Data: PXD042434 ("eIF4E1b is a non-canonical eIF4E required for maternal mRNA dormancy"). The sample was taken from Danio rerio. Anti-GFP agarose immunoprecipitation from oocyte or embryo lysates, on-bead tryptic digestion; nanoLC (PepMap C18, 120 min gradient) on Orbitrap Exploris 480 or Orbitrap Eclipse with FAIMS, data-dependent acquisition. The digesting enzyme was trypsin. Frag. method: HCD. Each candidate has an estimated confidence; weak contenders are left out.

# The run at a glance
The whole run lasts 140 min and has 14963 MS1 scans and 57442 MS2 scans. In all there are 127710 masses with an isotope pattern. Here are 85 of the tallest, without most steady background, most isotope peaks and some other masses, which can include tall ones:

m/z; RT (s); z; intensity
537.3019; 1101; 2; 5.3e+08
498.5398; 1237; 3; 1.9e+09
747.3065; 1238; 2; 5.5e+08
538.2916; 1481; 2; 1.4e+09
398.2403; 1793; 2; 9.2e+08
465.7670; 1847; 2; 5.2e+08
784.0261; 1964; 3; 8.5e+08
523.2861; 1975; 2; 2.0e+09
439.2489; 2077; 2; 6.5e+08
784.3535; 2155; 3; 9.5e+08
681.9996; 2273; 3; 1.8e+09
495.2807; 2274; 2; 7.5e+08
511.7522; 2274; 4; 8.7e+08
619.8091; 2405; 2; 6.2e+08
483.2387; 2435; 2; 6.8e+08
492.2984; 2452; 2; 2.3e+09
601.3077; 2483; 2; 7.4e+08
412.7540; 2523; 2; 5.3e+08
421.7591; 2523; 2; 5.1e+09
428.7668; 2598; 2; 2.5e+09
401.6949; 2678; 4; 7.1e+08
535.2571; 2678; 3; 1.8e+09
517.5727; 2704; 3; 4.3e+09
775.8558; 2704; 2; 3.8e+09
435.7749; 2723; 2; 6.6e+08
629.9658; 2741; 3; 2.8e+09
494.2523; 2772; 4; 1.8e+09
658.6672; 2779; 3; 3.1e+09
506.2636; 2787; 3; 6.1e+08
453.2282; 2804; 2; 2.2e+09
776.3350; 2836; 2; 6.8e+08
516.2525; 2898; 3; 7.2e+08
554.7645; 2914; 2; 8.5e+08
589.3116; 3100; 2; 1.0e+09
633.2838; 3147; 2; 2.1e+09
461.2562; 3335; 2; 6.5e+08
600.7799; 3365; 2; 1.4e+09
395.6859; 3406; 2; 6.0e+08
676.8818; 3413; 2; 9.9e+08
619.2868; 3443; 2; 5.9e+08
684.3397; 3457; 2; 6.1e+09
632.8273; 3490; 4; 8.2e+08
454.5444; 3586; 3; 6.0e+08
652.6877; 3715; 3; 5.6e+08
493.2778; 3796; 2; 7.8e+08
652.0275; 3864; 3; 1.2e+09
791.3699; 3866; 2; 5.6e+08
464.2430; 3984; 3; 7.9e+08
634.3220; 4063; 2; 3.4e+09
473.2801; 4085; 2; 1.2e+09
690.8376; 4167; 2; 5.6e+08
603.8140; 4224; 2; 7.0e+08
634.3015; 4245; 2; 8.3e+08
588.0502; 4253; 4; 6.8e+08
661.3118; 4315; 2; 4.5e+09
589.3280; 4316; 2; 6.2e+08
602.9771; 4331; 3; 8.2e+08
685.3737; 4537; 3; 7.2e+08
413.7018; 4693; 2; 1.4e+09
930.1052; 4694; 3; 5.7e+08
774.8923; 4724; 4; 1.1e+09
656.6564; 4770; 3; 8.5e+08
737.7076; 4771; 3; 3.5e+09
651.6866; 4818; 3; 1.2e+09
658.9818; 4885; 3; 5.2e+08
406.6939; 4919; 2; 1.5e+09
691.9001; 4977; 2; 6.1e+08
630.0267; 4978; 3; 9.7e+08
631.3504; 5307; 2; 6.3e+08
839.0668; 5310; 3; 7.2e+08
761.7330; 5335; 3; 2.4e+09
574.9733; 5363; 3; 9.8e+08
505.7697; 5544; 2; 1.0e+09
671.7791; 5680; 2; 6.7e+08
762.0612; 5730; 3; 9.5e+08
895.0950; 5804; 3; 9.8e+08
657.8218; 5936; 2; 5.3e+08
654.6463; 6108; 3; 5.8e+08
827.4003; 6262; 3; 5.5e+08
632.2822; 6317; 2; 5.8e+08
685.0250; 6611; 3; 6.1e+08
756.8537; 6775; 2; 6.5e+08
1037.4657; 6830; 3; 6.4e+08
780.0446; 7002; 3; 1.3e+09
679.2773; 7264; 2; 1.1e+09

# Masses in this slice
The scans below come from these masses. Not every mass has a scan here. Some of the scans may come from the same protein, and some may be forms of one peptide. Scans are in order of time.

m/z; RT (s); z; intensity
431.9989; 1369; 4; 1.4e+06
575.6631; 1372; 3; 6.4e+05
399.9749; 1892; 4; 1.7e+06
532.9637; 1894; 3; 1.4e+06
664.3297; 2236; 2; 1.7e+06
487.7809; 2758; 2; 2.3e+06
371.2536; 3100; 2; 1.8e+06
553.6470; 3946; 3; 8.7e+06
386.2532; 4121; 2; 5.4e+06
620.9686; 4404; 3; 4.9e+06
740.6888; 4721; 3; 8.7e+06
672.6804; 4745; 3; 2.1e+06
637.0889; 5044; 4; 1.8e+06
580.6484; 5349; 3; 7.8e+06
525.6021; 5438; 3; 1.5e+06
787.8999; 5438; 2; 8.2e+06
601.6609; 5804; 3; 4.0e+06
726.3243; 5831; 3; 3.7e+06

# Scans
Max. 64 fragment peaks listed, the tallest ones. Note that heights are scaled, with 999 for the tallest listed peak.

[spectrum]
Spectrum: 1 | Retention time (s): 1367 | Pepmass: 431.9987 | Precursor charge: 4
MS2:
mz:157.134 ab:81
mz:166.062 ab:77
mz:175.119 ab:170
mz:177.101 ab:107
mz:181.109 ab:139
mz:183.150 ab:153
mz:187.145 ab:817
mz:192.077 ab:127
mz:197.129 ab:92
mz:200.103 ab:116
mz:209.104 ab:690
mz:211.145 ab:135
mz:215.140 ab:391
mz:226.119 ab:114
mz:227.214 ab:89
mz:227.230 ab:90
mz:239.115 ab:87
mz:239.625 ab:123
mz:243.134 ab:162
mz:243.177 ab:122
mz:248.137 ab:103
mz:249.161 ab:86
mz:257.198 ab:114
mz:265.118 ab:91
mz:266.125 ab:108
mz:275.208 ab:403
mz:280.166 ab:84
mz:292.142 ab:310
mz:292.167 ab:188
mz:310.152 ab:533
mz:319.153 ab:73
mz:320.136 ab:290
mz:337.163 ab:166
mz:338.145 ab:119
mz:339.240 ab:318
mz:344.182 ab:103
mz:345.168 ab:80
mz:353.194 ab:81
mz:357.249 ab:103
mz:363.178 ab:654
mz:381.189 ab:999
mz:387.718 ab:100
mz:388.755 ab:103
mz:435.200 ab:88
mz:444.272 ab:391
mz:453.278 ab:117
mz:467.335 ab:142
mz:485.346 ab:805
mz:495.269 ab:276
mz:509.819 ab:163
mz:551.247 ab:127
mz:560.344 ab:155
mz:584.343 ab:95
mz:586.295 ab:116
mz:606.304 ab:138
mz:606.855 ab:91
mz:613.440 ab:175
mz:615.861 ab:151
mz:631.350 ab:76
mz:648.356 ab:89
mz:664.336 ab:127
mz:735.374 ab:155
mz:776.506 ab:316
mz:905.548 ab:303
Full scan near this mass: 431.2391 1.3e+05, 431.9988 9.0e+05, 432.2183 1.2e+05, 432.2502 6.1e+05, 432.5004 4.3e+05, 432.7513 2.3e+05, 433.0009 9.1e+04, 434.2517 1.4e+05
Ranking:
  AHTAPQTLEYKPIKK (firm, 99%)
Assignments:
mz,ion
275.208,y2
485.346,y4
243.177,y4(2+)
613.440,y5
776.506,y6
388.755,y6(2+)
905.548,y7
453.278,y7(2+)
509.819,y8(2+)
560.344,y9(2+)
209.104,b2
310.152,b3
381.189,b4
239.625,b5(2+)
606.304,b6
257.198,y2-18
467.335,y4-18
444.272,y7-18(2+)
615.861,y10-17(2+)
292.142,b3-18
363.178,b4-18
181.109,a2
353.194,a4
183.150,int(PI-28)
187.145,int(TL-28)
197.129,int(TL-18)
211.145,int(PI)
215.140,int(TL)
226.119,int(PQ)
239.115,int(HT)
243.134,int(LE)
292.167,int(YK)
339.240,int(KPI)
344.182,int(TLE)

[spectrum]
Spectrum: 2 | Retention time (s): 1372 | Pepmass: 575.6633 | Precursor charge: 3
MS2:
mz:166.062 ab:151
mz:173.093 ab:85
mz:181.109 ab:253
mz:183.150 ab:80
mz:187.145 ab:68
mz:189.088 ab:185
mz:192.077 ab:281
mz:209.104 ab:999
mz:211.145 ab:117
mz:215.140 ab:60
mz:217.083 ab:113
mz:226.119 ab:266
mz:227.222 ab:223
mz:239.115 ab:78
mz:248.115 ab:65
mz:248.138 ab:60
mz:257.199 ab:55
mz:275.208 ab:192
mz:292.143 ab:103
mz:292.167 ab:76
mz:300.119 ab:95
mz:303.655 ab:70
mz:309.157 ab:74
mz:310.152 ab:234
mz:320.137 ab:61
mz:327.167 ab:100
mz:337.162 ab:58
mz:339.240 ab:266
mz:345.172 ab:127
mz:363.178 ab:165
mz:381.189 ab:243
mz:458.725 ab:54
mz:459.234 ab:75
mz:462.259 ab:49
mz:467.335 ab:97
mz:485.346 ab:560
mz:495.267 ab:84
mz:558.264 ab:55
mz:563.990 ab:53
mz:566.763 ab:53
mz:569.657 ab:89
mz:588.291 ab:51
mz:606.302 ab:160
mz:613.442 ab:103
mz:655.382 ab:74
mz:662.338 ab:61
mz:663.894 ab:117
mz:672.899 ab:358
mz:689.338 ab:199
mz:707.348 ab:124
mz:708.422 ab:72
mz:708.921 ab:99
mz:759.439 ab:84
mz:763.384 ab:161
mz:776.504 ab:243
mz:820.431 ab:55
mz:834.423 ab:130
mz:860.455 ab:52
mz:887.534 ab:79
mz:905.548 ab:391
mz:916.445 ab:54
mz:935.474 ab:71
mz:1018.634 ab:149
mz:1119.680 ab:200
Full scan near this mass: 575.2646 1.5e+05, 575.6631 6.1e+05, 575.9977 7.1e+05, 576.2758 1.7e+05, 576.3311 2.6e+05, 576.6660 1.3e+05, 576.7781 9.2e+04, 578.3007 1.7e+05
Same neutral mass as scan 1, in a different charge state and at about the same time. Recurring here: that scan's b3, b4, b6, y2, y4, y5, y6 and y7.
Ranking:
  AHTAPQTLEYKPIKK (firm, 99%)
Assignments:
mz,ion
275.208,y2
485.346,y4
613.442,y5
776.504,y6
905.548,y7
1018.634,y8
1119.680,y9
672.899,y11(2+)
708.422,y12(2+)
209.104,b2
310.152,b3
381.189,b4
606.302,b6
303.655,b6(2+)
707.348,b7
820.431,b8
257.199,y2-18
467.335,y4-18
887.534,y7-18
663.894,y11-18(2+)
292.143,b3-18
363.178,b4-18
588.291,b6-18
689.338,b7-18
345.172,b7-18(2+)
181.109,a2
569.657,prec-18(3+)
173.093,int(TA)
183.150,int(PI-28)
187.145,int(TL-28)
211.145,int(PI)
215.140,int(TL)
226.119,int(PQ)
239.115,int(HT)
292.167,int(YK)
309.157,int(PQT-18)
327.167,int(PQT)
339.240,int(KPI)
708.921,y12(2+)+i

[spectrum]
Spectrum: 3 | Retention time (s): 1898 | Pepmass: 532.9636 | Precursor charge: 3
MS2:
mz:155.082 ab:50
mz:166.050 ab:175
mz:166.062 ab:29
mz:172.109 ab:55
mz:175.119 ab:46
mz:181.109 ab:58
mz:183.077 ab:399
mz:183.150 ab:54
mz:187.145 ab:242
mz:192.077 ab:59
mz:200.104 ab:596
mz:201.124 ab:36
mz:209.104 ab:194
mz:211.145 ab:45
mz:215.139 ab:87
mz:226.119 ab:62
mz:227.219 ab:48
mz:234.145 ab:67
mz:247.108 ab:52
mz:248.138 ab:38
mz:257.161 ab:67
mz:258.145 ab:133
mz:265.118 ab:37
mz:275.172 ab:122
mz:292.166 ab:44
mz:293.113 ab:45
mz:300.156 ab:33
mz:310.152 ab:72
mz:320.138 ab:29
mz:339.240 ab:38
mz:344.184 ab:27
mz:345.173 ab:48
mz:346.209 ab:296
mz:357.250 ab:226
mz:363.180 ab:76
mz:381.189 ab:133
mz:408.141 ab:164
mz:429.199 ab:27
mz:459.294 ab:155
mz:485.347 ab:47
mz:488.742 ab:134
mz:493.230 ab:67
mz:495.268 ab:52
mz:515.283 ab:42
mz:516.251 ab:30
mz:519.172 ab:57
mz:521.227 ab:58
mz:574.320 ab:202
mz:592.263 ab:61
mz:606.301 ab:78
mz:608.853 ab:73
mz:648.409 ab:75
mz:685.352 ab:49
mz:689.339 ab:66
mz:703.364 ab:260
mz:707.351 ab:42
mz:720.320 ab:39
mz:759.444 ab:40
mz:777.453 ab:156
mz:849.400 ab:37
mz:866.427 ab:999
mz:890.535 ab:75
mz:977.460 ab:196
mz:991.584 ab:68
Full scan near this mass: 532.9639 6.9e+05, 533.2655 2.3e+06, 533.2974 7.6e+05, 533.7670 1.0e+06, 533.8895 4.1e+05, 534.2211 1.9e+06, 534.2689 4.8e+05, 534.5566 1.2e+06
Against scan 1, the neutral mass is about 128.10 Da lighter. Recurring here: that scan's b2, b3, b4 and b6. Moved by the same mass: scan 1's y4 to 357.250 (y3 here), y5 to 485.347 (y4 here), y6 to 648.409 (y5 here), y7 to 777.453 (y6 here).
Ranking:
  AHTAPQTLEYKPIK (firm, 99%)
Assignments:
mz,ion
357.250,y3
485.347,y4
648.409,y5
777.453,y6
890.535,y7
991.584,y8
608.853,y10(2+)
209.104,b2
310.152,b3
381.189,b4
606.301,b6
707.351,b7
339.240,y3-18
759.444,y6-18
363.180,b4-18
689.339,b7-18
345.173,b7-18(2+)
181.109,a2
344.184,int(TLE)

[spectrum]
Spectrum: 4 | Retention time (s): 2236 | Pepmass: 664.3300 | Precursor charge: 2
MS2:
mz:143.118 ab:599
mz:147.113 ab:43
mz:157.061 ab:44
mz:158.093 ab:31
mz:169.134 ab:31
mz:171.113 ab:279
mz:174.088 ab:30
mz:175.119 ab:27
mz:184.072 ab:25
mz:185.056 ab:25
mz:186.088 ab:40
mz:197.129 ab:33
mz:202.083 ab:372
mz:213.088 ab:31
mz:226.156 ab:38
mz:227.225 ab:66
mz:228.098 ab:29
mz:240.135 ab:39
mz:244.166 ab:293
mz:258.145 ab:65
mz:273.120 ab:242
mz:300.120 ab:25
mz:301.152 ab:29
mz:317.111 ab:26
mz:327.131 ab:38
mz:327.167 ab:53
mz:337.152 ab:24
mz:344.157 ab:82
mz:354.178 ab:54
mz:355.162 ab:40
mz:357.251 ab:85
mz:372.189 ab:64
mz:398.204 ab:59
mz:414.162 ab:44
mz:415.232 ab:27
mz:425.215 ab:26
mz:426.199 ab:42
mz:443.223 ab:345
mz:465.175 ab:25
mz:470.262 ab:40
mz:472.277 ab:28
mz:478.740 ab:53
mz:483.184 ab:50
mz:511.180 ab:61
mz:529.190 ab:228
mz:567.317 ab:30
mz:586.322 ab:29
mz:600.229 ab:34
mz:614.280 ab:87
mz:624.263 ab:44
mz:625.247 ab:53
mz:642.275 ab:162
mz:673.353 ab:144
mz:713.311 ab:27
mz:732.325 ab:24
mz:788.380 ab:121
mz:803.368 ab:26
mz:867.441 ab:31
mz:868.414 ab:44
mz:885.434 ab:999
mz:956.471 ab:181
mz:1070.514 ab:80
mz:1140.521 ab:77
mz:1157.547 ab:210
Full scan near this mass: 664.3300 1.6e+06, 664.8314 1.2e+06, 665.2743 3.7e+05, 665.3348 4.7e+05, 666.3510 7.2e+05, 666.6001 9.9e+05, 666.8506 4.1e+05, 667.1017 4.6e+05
Ranking:
  AVSNAPDSNDLPK (firm, 99%)
Assignments:
mz,ion
147.113,y1
244.166,y2
357.251,y3
472.277,y4
586.322,y5
673.353,y6
788.380,y7
885.434,y8
956.471,y9
478.740,y9(2+)
1070.514,y10
1157.547,y11
171.113,b2
258.145,b3
372.189,b4
443.223,b5
226.156,y2-18
868.414,y8-17
1140.521,y11-17
240.135,b3-18
354.178,b4-18
355.162,b4-17
425.215,b5-18
426.199,b5-17
143.118,a2
415.232,a5
158.093,int(NA-28)
174.088,int(SN-28)
184.072,int(SN-18)
186.088,int(NA)
202.083,int(SN)
213.088,int(PD)
273.120,int(SNA)
300.120,int(PDS)
301.152,int(VSN)
317.111,int(DSN)
414.162,int(PDSN)
529.190,int(PDSND)
642.275,int(PDSNDL)

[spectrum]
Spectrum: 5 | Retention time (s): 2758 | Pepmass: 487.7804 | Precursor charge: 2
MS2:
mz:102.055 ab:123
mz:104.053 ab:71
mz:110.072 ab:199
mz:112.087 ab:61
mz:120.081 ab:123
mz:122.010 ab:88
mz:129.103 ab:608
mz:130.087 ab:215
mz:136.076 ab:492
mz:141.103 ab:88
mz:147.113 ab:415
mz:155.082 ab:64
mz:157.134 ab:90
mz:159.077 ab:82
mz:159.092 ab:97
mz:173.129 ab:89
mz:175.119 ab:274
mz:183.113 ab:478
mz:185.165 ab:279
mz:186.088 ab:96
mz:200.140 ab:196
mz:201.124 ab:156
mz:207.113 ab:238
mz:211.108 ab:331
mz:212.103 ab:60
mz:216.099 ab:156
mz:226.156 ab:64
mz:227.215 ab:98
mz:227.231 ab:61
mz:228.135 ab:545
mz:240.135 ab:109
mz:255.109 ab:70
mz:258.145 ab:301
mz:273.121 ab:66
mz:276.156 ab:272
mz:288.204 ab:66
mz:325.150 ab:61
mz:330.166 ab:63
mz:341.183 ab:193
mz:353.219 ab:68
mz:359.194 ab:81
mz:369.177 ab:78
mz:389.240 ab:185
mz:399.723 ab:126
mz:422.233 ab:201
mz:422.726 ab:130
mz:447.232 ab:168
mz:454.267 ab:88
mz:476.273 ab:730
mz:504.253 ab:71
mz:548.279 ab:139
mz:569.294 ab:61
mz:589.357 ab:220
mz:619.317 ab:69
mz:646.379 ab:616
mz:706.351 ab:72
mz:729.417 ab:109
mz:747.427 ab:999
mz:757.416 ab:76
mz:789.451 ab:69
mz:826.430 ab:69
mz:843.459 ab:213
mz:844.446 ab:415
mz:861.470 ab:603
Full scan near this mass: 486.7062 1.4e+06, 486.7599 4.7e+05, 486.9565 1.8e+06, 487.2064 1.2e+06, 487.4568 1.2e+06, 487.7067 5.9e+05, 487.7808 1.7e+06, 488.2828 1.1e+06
Ranking:
  LNTGISLEK (firm, 99%)
Assignments:
mz,ion
147.113,y1
276.156,y2
389.240,y3
476.273,y4
589.357,y5
646.379,y6
747.427,y7
861.470,y8
228.135,b2
129.103,y1-18
130.087,y1-17
258.145,y2-18
729.417,y7-18
843.459,y8-18
844.446,y8-17
422.233,y8-18(2+)
422.726,y8-17(2+)
211.108,b2-17
369.177,b4-17
569.294,b6-17
200.140,a2
159.077,int(TG)
173.129,int(IS-28)
183.113,int(IS-18)
201.124,int(IS)
216.099,int(NT)
255.109,int(NTG-18)
273.121,int(NTG)
330.166,int(SLE)
359.194,int(TGIS)
102.055,imm. E

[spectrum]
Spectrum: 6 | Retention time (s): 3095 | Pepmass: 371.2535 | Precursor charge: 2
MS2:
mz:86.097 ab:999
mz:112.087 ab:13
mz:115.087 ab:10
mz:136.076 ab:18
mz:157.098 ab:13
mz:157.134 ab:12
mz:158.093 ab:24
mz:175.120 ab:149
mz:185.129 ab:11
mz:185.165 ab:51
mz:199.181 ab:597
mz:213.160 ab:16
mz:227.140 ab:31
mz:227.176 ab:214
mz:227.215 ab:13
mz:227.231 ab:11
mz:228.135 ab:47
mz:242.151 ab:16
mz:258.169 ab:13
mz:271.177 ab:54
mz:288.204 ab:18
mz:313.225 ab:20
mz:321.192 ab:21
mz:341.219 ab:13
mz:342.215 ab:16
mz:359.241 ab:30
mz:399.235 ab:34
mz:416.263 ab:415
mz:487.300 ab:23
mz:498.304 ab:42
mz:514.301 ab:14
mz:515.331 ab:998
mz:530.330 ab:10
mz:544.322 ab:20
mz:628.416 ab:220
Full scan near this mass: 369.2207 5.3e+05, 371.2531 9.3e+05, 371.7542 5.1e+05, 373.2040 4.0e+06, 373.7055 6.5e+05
Ranking:
  LLVGALR (firm, 98%)
Assignments:
mz,ion
175.120,y1
288.204,y2
359.241,y3
416.263,y4
515.331,y5
258.169,y5(2+)
628.416,y6
227.176,b2
158.093,y1-17
271.177,y2-17
342.215,y3-17
399.235,y4-17
498.304,y5-17
199.181,a2
157.098,int(VG)
157.134,int(AL-28)
185.129,int(AL)
185.165,int(LV-28)
213.160,int(LV)
228.135,int(VGA)
242.151,int(GAL)
341.219,int(LVGA)
86.097,imm. L/I
112.087,imm. R-17

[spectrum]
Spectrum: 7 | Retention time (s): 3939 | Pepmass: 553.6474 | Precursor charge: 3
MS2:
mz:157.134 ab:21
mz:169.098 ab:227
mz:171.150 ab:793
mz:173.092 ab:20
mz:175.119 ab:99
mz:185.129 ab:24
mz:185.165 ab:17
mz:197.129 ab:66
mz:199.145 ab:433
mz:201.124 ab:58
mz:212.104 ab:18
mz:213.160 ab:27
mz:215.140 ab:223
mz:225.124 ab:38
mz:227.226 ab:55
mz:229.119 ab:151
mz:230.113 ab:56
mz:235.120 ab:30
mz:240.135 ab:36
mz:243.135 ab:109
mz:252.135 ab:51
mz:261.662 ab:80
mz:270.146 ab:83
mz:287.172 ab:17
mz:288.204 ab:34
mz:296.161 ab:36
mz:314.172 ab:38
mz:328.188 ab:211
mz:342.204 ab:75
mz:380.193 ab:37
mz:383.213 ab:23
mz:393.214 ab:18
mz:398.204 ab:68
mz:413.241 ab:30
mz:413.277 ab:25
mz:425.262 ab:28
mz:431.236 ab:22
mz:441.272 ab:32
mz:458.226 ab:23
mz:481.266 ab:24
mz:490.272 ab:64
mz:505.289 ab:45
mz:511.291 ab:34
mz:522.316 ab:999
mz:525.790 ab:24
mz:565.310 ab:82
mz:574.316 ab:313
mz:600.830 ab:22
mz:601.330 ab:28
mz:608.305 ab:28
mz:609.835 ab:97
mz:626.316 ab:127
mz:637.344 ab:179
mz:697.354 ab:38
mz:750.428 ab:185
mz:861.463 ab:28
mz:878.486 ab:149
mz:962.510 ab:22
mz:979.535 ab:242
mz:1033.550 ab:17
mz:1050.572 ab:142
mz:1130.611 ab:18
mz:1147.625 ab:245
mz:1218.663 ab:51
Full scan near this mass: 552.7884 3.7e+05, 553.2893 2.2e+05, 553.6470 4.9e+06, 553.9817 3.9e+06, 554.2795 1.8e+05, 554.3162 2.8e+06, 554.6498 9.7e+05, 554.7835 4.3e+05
Ranking:
  VVEIAPATQLDPHLR (firm, 99%)
Assignments:
mz,ion
175.119,y1
288.204,y2
425.262,y3
522.316,y4
261.662,y4(2+)
637.344,y5
750.428,y6
878.486,y7
979.535,y8
490.272,y8(2+)
1050.572,y9
525.790,y9(2+)
1147.625,y10
574.316,y10(2+)
1218.663,y11
609.835,y11(2+)
199.145,b2
328.188,b3
441.272,b4
505.289,y4-17
861.463,y7-17
431.236,y7-17(2+)
962.510,y8-17
481.266,y8-18(2+)
1033.550,y9-17
565.310,y10-18(2+)
600.830,y11-18(2+)
171.150,a2
413.277,a4
157.134,int(IA-28)
169.098,int(AP)
173.092,int(AT)
185.129,int(IA)
201.124,int(VE-28)
212.104,int(TQ-18)
215.140,int(EI-28)
225.124,int(EI-18)
229.119,int(VE)
230.113,int(TQ)
235.120,int(PH)
240.135,int(APA)
243.135,int(EI)
252.135,int(PAT-18)
270.146,int(PAT)
296.161,int(EIA-18)
314.172,int(EIA)
342.204,int(VEI)
398.204,int(PATQ)
413.241,int(VEIA)
458.226,int(TQLD)
511.291,int(PATQL)
626.316,int(PATQLD)
601.330,y11-18(2+)+i

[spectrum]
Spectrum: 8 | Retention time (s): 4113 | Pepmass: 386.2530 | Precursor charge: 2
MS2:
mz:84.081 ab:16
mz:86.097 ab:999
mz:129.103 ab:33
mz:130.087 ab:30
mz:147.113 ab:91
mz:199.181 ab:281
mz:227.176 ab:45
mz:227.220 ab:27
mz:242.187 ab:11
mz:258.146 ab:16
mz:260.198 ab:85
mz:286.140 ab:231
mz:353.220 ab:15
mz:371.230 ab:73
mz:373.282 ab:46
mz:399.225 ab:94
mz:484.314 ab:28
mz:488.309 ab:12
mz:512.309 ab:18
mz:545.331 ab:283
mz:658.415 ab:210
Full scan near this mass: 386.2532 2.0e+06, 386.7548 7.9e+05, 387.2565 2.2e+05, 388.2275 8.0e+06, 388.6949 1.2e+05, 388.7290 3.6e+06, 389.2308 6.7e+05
Ranking:
  LLGDLIK (firm, 99%)
Assignments:
mz,ion
147.113,y1
260.198,y2
373.282,y3
488.309,y4
545.331,y5
658.415,y6
227.176,b2
399.225,b4
512.309,b5
129.103,y1-18
130.087,y1-17
242.187,y2-18
199.181,a2
371.230,a4
484.314,a5
286.140,int(LGD)
84.081,imm. K-17
86.097,imm. L/I

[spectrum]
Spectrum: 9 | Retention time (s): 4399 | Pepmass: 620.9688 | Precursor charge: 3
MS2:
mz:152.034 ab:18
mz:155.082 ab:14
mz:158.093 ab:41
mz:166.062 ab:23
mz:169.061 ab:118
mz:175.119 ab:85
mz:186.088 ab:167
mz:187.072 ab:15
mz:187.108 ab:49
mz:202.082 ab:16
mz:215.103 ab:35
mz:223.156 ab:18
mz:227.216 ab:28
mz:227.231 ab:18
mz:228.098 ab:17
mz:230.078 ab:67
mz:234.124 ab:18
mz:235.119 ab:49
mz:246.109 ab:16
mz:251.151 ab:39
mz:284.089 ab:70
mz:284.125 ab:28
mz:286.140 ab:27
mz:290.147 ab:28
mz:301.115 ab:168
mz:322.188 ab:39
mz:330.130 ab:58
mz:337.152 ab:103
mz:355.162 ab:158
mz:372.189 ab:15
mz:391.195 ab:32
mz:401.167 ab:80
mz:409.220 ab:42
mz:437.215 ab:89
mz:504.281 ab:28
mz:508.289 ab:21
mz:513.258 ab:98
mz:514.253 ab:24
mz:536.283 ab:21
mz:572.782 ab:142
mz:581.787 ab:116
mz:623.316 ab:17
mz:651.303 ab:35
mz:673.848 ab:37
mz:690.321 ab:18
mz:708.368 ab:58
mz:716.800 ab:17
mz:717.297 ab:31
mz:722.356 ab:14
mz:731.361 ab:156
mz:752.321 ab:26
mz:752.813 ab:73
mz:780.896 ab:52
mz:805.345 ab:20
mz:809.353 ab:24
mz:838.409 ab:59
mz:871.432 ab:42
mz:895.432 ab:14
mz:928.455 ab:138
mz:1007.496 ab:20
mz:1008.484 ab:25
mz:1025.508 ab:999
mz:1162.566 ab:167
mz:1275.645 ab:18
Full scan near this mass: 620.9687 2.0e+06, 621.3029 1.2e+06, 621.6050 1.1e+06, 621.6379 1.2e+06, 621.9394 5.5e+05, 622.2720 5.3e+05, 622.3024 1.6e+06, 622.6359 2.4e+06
Ranking:
  ANDVDAIHPGYGFLSER (firm, 99%)
Assignments:
mz,ion
175.119,y1
391.195,y3
504.281,y4
708.368,y6
871.432,y7
928.455,y8
1025.508,y9
513.258,y9(2+)
1162.566,y10
581.787,y10(2+)
1275.645,y11
673.848,y12(2+)
731.361,y13(2+)
780.896,y14(2+)
838.409,y15(2+)
895.432,y16(2+)
186.088,b2
301.115,b3
1007.496,y9-18
1008.484,y9-17
572.782,y10-18(2+)
722.356,y13-18(2+)
169.061,b2-17
284.089,b3-17
158.093,a2
155.082,int(PG)
187.072,int(DA)
187.108,int(DV-28)
202.082,int(ND-28)
215.103,int(DV)
223.156,int(IH-28)
230.078,int(ND)
235.119,int(HP)
251.151,int(IH)
286.140,int(VDA)
322.188,int(AIH)
330.130,int(DVD)
401.167,int(DVDA)
437.215,int(DAIH)

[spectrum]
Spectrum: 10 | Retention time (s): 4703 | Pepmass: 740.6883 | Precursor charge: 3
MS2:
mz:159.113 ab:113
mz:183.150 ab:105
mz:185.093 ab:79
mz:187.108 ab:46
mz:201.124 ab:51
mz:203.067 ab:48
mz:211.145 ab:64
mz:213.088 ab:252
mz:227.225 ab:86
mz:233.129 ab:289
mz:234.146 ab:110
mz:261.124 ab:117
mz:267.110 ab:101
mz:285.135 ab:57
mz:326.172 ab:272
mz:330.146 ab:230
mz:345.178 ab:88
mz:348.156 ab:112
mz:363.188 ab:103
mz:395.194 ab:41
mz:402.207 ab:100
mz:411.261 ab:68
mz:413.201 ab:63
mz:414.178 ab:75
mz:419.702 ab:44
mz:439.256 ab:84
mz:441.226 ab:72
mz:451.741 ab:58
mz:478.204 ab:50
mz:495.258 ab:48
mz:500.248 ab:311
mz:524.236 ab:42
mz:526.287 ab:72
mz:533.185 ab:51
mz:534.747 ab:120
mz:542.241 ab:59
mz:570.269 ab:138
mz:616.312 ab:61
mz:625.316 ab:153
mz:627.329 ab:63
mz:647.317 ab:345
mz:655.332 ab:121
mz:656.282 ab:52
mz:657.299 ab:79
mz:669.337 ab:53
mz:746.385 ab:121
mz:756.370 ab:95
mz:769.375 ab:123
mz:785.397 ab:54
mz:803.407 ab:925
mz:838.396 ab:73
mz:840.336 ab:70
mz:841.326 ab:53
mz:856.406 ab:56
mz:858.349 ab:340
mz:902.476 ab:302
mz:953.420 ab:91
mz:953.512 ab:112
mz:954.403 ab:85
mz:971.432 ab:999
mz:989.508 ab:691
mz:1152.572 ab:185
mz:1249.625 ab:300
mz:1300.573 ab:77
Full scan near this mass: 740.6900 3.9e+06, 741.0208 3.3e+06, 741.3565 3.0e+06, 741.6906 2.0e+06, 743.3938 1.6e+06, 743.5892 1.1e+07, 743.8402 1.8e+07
Ranking:
  IPDLSENSDPYSVGVFHESK (good, 95%)
  PIDLSENSDPYSVGVFHESK (speculative, 5%)
Assignments for the first candidate:
mz,ion
234.146,y2
363.188,y3
500.248,y4
647.317,y5
746.385,y6
803.407,y7
402.207,y7(2+)
902.476,y8
451.741,y8(2+)
989.508,y9
495.258,y9(2+)
1152.572,y10
1249.625,y11
625.316,y11(2+)
211.145,b2
326.172,b3
439.256,b4
526.287,b5
655.332,b6
769.375,b7
856.406,b8
971.432,b9
345.178,y3-18
785.397,y7-18
616.312,y11-18(2+)
838.396,b8-18
953.420,b9-18
954.403,b9-17
1300.573,b12-18
183.150,a2
411.261,a4
159.113,int(SV-28)
185.093,int(PD-28)
187.108,int(SV)
201.124,int(LS)
203.067,int(SD)
213.088,int(PD)
233.129,int(PY-28)
261.124,int(PY)
267.110,int(HE)
285.135,int(FH)
330.146,int(PYS-18)
348.156,int(PYS)
413.201,int(PDLS)
414.178,int(FHE)
441.226,int(GVFH)

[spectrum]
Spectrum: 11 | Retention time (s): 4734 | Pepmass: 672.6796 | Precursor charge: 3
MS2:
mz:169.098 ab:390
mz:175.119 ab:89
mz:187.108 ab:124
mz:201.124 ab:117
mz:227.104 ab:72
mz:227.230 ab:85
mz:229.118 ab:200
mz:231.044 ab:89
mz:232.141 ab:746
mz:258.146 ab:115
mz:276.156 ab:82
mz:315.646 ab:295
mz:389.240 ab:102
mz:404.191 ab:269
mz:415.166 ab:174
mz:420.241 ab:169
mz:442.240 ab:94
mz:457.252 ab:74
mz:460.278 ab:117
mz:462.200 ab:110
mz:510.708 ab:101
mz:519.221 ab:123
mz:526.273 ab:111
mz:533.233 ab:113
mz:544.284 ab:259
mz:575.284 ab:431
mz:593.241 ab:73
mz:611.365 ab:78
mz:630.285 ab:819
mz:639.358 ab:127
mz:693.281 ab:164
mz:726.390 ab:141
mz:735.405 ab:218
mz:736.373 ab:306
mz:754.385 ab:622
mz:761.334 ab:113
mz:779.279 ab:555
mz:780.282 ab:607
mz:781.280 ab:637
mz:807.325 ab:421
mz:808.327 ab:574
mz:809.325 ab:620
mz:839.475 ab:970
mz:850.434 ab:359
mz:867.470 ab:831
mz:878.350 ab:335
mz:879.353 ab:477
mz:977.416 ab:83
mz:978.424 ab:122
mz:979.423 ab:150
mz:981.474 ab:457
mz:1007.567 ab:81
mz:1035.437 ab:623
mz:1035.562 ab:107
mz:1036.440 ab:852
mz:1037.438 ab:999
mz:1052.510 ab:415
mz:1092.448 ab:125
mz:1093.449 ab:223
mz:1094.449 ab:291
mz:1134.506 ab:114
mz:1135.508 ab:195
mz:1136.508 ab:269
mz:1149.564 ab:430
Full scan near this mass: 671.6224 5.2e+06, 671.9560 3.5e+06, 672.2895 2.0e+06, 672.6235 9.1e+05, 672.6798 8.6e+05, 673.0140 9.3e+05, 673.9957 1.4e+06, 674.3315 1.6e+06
Ranking:
  VEGRPGASLPAMDFQALEK (firm, 99%)
Assignments:
mz,ion
276.156,y2
389.240,y3
460.278,y4
735.405,y6
850.434,y7
981.474,y8
1052.510,y9
1149.564,y10
575.284,y10(2+)
229.118,b2
442.240,b4
754.385,b8
867.470,b9
1035.562,b11
736.373,b8-18
201.124,a2
258.146,a3
726.390,a8
839.475,a9
1007.567,a11
415.166,int(PAMD)
462.200,int(DFQA)

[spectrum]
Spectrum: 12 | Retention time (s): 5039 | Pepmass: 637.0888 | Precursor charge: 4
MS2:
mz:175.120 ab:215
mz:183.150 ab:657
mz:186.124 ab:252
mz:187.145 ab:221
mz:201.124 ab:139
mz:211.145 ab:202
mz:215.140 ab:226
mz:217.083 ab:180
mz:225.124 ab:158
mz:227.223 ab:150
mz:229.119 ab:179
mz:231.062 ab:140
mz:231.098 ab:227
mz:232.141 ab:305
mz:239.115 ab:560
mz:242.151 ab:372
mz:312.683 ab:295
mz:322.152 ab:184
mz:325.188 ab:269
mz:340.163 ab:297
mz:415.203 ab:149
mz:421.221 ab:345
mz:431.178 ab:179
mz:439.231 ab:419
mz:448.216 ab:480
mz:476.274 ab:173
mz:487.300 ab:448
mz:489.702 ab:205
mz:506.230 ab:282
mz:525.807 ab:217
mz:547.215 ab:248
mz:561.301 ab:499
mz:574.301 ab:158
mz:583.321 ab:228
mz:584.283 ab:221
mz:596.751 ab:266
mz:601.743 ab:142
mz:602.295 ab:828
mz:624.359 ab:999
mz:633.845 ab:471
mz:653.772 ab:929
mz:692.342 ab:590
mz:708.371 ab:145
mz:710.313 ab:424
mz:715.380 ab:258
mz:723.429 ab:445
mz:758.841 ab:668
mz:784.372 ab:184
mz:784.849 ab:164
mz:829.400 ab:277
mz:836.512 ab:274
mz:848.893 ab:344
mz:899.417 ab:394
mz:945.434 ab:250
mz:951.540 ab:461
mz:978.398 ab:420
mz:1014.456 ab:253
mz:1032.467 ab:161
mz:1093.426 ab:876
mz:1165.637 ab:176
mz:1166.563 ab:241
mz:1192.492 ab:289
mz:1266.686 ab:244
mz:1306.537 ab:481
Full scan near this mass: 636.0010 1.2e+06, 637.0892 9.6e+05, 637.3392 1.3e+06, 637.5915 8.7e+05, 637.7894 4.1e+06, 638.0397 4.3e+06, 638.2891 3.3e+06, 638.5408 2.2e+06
Ranking:
  LQVEHTVTEEITDVDLVHAQLR (firm, 99%)
Assignments:
mz,ion
175.120,y1
487.300,y4
624.359,y5
312.683,y5(2+)
723.429,y6
836.512,y7
951.540,y8
476.274,y8(2+)
525.807,y9(2+)
1165.637,y10
583.321,y10(2+)
1266.686,y11
633.845,y11(2+)
242.151,b2
708.371,b6
1166.563,b10
225.124,b2-17
431.178,int(TDVD)
439.231,int(HTVT)

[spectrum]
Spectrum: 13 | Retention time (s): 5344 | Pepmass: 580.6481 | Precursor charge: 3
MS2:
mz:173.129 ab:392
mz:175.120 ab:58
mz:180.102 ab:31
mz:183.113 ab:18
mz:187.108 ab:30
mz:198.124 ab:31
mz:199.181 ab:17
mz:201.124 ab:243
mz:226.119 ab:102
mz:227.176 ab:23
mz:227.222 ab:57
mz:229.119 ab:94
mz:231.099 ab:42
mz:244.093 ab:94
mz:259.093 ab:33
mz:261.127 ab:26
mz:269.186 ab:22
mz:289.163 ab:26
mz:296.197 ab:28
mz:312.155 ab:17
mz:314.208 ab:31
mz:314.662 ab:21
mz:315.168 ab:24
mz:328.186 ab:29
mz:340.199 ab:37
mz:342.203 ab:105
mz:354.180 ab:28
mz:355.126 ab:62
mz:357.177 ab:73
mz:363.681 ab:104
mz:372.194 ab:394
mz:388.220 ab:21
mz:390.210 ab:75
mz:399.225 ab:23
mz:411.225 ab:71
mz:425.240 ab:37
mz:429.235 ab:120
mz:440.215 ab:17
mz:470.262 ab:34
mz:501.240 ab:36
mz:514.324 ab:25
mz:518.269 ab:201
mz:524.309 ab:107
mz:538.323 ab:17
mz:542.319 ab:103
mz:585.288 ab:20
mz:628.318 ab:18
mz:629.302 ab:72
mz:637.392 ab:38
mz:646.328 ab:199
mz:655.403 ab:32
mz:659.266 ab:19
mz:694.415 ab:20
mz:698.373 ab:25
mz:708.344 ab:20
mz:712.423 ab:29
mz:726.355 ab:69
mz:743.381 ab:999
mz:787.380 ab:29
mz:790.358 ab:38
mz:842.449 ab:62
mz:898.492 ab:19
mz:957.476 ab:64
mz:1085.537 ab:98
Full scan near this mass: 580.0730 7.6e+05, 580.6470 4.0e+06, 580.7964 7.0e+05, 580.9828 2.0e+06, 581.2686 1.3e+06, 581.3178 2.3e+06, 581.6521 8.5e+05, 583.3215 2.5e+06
Ranking:
  TVIDLLGADVPQQTNR (firm, 99%)
Assignments:
mz,ion
175.120,y1
289.163,y2
390.210,y3
518.269,y4
646.328,y5
743.381,y6
372.194,y6(2+)
842.449,y7
957.476,y8
1085.537,y10
201.124,b2
314.208,b3
429.235,b4
542.319,b5
655.403,b6
712.423,b7
898.492,b9
501.240,y4-17
628.318,y5-18
629.302,y5-17
314.662,y5-18(2+)
726.355,y6-17
363.681,y6-17(2+)
183.113,b2-18
296.197,b3-18
411.225,b4-18
524.309,b5-18
637.392,b6-18
694.415,b7-18
173.129,a2
514.324,a5
198.124,int(PQ-28)
199.181,int(LL-28)
226.119,int(PQ)
227.176,int(LL)
229.119,int(ID)
244.093,int(GAD)
312.155,int(DVP)
328.186,int(VID)
342.203,int(IDL)
354.180,int(PQQ)
357.177,int(LGAD)
399.225,int(DLLG)
440.215,int(DVPQ)

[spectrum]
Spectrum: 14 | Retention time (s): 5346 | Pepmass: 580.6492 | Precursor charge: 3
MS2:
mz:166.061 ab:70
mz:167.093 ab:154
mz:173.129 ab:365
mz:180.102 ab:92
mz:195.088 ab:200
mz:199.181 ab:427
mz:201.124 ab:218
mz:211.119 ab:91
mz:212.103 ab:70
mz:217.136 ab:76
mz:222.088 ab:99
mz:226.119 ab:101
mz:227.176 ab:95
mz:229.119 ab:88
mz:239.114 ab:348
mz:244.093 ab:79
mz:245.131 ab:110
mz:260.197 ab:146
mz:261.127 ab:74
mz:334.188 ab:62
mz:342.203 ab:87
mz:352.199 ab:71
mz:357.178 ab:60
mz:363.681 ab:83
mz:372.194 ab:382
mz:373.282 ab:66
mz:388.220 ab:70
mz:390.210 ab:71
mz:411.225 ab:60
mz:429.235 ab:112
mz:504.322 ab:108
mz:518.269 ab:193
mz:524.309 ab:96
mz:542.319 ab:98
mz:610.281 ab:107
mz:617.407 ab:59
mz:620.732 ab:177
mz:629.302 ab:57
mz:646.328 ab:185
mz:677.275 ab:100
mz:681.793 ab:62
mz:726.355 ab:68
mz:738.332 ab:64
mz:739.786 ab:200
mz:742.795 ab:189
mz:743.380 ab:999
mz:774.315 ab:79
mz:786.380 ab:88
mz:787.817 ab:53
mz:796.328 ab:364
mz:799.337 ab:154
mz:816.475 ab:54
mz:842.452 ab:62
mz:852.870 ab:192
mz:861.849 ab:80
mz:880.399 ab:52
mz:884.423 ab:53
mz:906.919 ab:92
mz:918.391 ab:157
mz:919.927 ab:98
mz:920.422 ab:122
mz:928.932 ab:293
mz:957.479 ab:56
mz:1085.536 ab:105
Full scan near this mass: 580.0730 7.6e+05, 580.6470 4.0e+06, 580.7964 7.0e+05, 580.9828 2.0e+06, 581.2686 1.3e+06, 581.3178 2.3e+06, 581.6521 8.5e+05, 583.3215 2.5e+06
Same precursor as scan 13 and at about the same time. Shared peaks include scan 13's y3, y4, y5, y6, y6(2+), y7, y8 and y10.
Ranking:
  TVIDLLGADVPQQTNR (firm, 99%)
Assignments:
mz,ion
390.210,y3
518.269,y4
646.328,y5
743.380,y6
372.194,y6(2+)
842.452,y7
957.479,y8
1085.536,y10
201.124,b2
429.235,b4
542.319,b5
629.302,y5-17
726.355,y6-17
363.681,y6-17(2+)
411.225,b4-18
524.309,b5-18
173.129,a2
244.093,int(GAD)
342.203,int(IDL)
357.178,int(LGAD)

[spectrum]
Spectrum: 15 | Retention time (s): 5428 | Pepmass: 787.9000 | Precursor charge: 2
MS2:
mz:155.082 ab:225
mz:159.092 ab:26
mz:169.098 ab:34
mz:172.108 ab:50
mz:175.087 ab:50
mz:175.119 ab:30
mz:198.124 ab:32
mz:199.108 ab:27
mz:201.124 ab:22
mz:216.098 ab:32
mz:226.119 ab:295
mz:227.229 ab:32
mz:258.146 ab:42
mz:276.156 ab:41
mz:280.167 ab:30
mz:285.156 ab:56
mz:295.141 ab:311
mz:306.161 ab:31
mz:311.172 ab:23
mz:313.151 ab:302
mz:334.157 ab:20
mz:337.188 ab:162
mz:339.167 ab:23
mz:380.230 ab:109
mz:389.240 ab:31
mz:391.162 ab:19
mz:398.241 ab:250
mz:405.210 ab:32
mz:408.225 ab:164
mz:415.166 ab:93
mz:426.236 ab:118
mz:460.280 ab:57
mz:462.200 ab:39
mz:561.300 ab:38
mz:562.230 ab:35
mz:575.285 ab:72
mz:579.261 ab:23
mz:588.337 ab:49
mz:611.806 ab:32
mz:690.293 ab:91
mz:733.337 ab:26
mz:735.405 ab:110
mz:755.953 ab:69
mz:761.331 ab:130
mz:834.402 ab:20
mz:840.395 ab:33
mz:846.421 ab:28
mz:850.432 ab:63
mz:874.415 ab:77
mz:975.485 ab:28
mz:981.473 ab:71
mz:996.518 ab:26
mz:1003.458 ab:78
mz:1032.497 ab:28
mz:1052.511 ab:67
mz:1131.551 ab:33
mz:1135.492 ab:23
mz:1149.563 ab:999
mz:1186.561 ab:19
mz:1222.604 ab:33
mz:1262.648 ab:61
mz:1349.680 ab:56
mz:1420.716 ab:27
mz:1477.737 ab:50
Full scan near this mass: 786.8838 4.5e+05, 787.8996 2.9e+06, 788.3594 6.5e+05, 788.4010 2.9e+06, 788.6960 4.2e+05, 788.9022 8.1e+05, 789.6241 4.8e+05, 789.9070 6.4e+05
Against scan 11, the neutral mass is about 441.23 Da lighter. The peaks in common include that scan's y3, y4, y6, y7, y8, y9, y10 and y10(2+). Shifted by that mass: scan 11's b8 to 313.151 (b4 here), b9 to 426.236 (b5 here).
Ranking:
  PGASLPAMDFQALEK (firm, 99%)
Assignments:
mz,ion
276.156,y2
389.240,y3
460.280,y4
588.337,y5
735.405,y6
850.432,y7
981.473,y8
1052.511,y9
1149.563,y10
575.285,y10(2+)
1262.648,y11
1349.680,y12
1420.716,y13
1477.737,y14
155.082,b2
226.119,b3
313.151,b4
426.236,b5
840.395,b9
1186.561,b12
258.146,y2-18
1131.551,y10-18
295.141,b4-18
408.225,b5-18
198.124,a3
285.156,a4
398.241,a5
169.098,int(PA)
201.124,int(SL)
216.098,int(GAS)
391.162,int(DFQ)
415.166,int(PAMD)
462.200,int(DFQA)
562.230,int(PAMDF)
690.293,int(PAMDFQ)

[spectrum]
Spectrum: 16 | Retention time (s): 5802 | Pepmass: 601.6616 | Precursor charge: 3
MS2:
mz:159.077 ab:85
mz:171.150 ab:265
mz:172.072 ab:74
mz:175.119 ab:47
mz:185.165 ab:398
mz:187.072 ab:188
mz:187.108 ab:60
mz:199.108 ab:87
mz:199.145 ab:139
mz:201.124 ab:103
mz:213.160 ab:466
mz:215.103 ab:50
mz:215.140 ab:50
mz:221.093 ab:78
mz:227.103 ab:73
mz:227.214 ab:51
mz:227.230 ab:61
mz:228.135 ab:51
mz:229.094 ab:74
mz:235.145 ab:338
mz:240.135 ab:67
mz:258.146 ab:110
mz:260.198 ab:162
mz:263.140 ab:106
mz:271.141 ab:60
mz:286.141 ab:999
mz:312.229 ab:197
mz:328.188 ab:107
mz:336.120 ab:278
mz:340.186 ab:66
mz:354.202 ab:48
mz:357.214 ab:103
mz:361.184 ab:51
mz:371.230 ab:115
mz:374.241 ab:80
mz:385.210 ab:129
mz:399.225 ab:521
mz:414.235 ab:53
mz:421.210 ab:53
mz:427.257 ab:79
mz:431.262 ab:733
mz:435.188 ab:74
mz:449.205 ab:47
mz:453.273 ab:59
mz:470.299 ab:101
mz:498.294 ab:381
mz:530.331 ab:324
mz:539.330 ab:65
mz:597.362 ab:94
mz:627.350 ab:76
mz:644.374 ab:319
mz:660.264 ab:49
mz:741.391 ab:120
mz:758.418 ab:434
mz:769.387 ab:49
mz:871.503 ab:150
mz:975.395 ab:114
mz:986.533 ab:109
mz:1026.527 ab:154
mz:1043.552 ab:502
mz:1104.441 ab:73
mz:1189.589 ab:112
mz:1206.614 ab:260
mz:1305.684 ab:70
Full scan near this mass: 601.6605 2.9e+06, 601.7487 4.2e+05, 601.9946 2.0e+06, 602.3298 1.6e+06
Ranking:
  ADVLVVYGDLNNVGNLK (firm, 99%)
Assignments:
mz,ion
260.198,y2
374.241,y3
431.262,y4
530.331,y5
644.374,y6
758.418,y7
871.503,y8
986.533,y9
1043.552,y10
1206.614,y11
1305.684,y12
187.072,b2
286.141,b3
399.225,b4
498.294,b5
597.362,b6
357.214,y3-17
414.235,y4-17
627.350,y6-17
741.391,y7-17
1026.527,y10-17
1189.589,y11-17
159.077,a2
258.146,a3
371.230,a4
470.299,a5
171.150,int(VV-28)
172.072,int(GN)
185.165,int(VL-28)
187.108,int(DV-28)
199.145,int(VV)
213.160,int(VL)
215.103,int(DV)
221.093,int(YG)
228.135,int(LN)
229.094,int(NN)
235.145,int(VY-28)
263.140,int(VY)
271.141,int(NVG)
312.229,int(VLV)
328.188,int(DVL)
336.120,int(YGD)
427.257,int(DVLV)
435.188,int(VYGD)
449.205,int(YGDL)

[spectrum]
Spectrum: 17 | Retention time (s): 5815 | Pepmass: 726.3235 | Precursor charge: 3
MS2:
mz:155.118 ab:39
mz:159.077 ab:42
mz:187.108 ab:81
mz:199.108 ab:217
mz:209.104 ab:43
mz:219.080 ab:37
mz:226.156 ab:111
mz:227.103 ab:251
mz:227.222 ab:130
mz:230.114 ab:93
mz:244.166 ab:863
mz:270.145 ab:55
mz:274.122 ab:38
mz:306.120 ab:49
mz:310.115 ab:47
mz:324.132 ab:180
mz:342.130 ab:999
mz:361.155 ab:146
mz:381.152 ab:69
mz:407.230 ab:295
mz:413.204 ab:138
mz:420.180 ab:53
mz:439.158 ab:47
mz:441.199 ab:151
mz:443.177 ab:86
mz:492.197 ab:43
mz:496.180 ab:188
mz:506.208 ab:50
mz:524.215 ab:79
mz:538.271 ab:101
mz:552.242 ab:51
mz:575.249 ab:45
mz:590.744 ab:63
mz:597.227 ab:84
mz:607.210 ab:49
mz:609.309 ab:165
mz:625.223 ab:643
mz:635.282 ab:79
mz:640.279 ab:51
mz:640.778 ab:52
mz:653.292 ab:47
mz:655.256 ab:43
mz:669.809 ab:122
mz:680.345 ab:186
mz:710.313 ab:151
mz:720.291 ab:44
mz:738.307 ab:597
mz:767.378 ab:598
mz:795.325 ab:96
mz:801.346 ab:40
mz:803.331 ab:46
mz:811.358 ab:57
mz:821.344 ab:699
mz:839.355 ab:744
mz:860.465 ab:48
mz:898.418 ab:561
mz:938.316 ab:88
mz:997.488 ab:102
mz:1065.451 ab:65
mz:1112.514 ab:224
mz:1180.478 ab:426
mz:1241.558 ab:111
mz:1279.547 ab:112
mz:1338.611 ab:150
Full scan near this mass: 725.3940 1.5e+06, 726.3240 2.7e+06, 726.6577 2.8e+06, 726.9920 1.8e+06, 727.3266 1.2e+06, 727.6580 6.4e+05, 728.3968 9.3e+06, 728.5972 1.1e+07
Ranking:
  DAHGDEITPEDVMSAAMYPK (firm, 99%)
Assignments:
mz,ion
244.166,y2
407.230,y3
538.271,y4
609.309,y5
680.345,y6
767.378,y7
898.418,y8
997.488,y9
1112.514,y10
1241.558,y11
1338.611,y12
669.809,y12(2+)
324.132,b3
381.152,b4
496.180,b5
625.223,b6
738.307,b7
839.355,b8
420.180,b8(2+)
1065.451,b10
1180.478,b11
590.744,b11(2+)
1279.547,b12
640.279,b12(2+)
226.156,y2-18
441.199,y8-17(2+)
306.120,b3-18
607.210,b6-18
720.291,b7-18
821.344,b8-18
159.077,a2
597.227,a6
710.313,a7
811.358,a8
199.108,int(TP)
209.104,int(AH)
219.080,int(MS)
227.103,int(PE)
230.114,int(SAA)
274.122,int(AAM)
310.115,int(HGD)
342.130,int(PED)
361.155,int(MSAA)
439.158,int(HGDE)
443.177,int(TPED)
640.778,b12(2+)+i

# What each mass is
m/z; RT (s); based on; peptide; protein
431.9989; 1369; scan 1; AHTAPQTLEYKPIKK; pcxa
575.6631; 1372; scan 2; AHTAPQTLEYKPIKK; pcxa
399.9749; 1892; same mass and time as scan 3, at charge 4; AHTAPQTLEYKPIK; pcxa
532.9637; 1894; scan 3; AHTAPQTLEYKPIK; pcxa
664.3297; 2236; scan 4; AVSNAPDSNDLPK; si:dkey-229d11.5
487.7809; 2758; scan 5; LNTGISLEK; pcxa
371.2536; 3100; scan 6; LLVGALR; pcxa
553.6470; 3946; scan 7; VVEIAPATQLDPHLR; pcxa
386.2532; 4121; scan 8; LLGDLIK; pcxa
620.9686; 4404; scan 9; ANDVDAIHPGYGFLSER; pcxa
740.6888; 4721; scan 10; IPDLSENSDPYSVGVFHESK; si:dkey-229d11.5
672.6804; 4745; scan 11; VEGRPGASLPAMDFQALEK; pcxa
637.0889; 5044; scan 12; LQVEHTVTEEITDVDLVHAQLR; pcxa
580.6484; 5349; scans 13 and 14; TVIDLLGADVPQQTNR; si:dkey-229d11.5
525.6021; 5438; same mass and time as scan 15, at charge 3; PGASLPAMDFQALEK; pcxa
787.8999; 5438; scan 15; PGASLPAMDFQALEK; pcxa
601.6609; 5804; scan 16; ADVLVVYGDLNNVGNLK; si:dkey-229d11.5
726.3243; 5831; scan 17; DAHGDEITPEDVMSAAMYPK; pcxa

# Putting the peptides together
- Scans 1, 2, 3, 5, 6, 7, 8, 9, 11, 12, 15 and 17: 11 peptides of Pyruvate carboxylase (pcxa, A0A0R4IFJ4). These scans cover residues 27-41, 110-126, 276-290, 331-352, 756-762, 824-832, 902-908, 976-994 and 998-1017 of its 1181 residues.
- Scans 4, 10, 13, 14 and 16: 4 peptides of Dentin sialophosphoprotein (si:dkey-229d11.5, E9QHY5). These scans cover residues 845-910 of its 910 residues.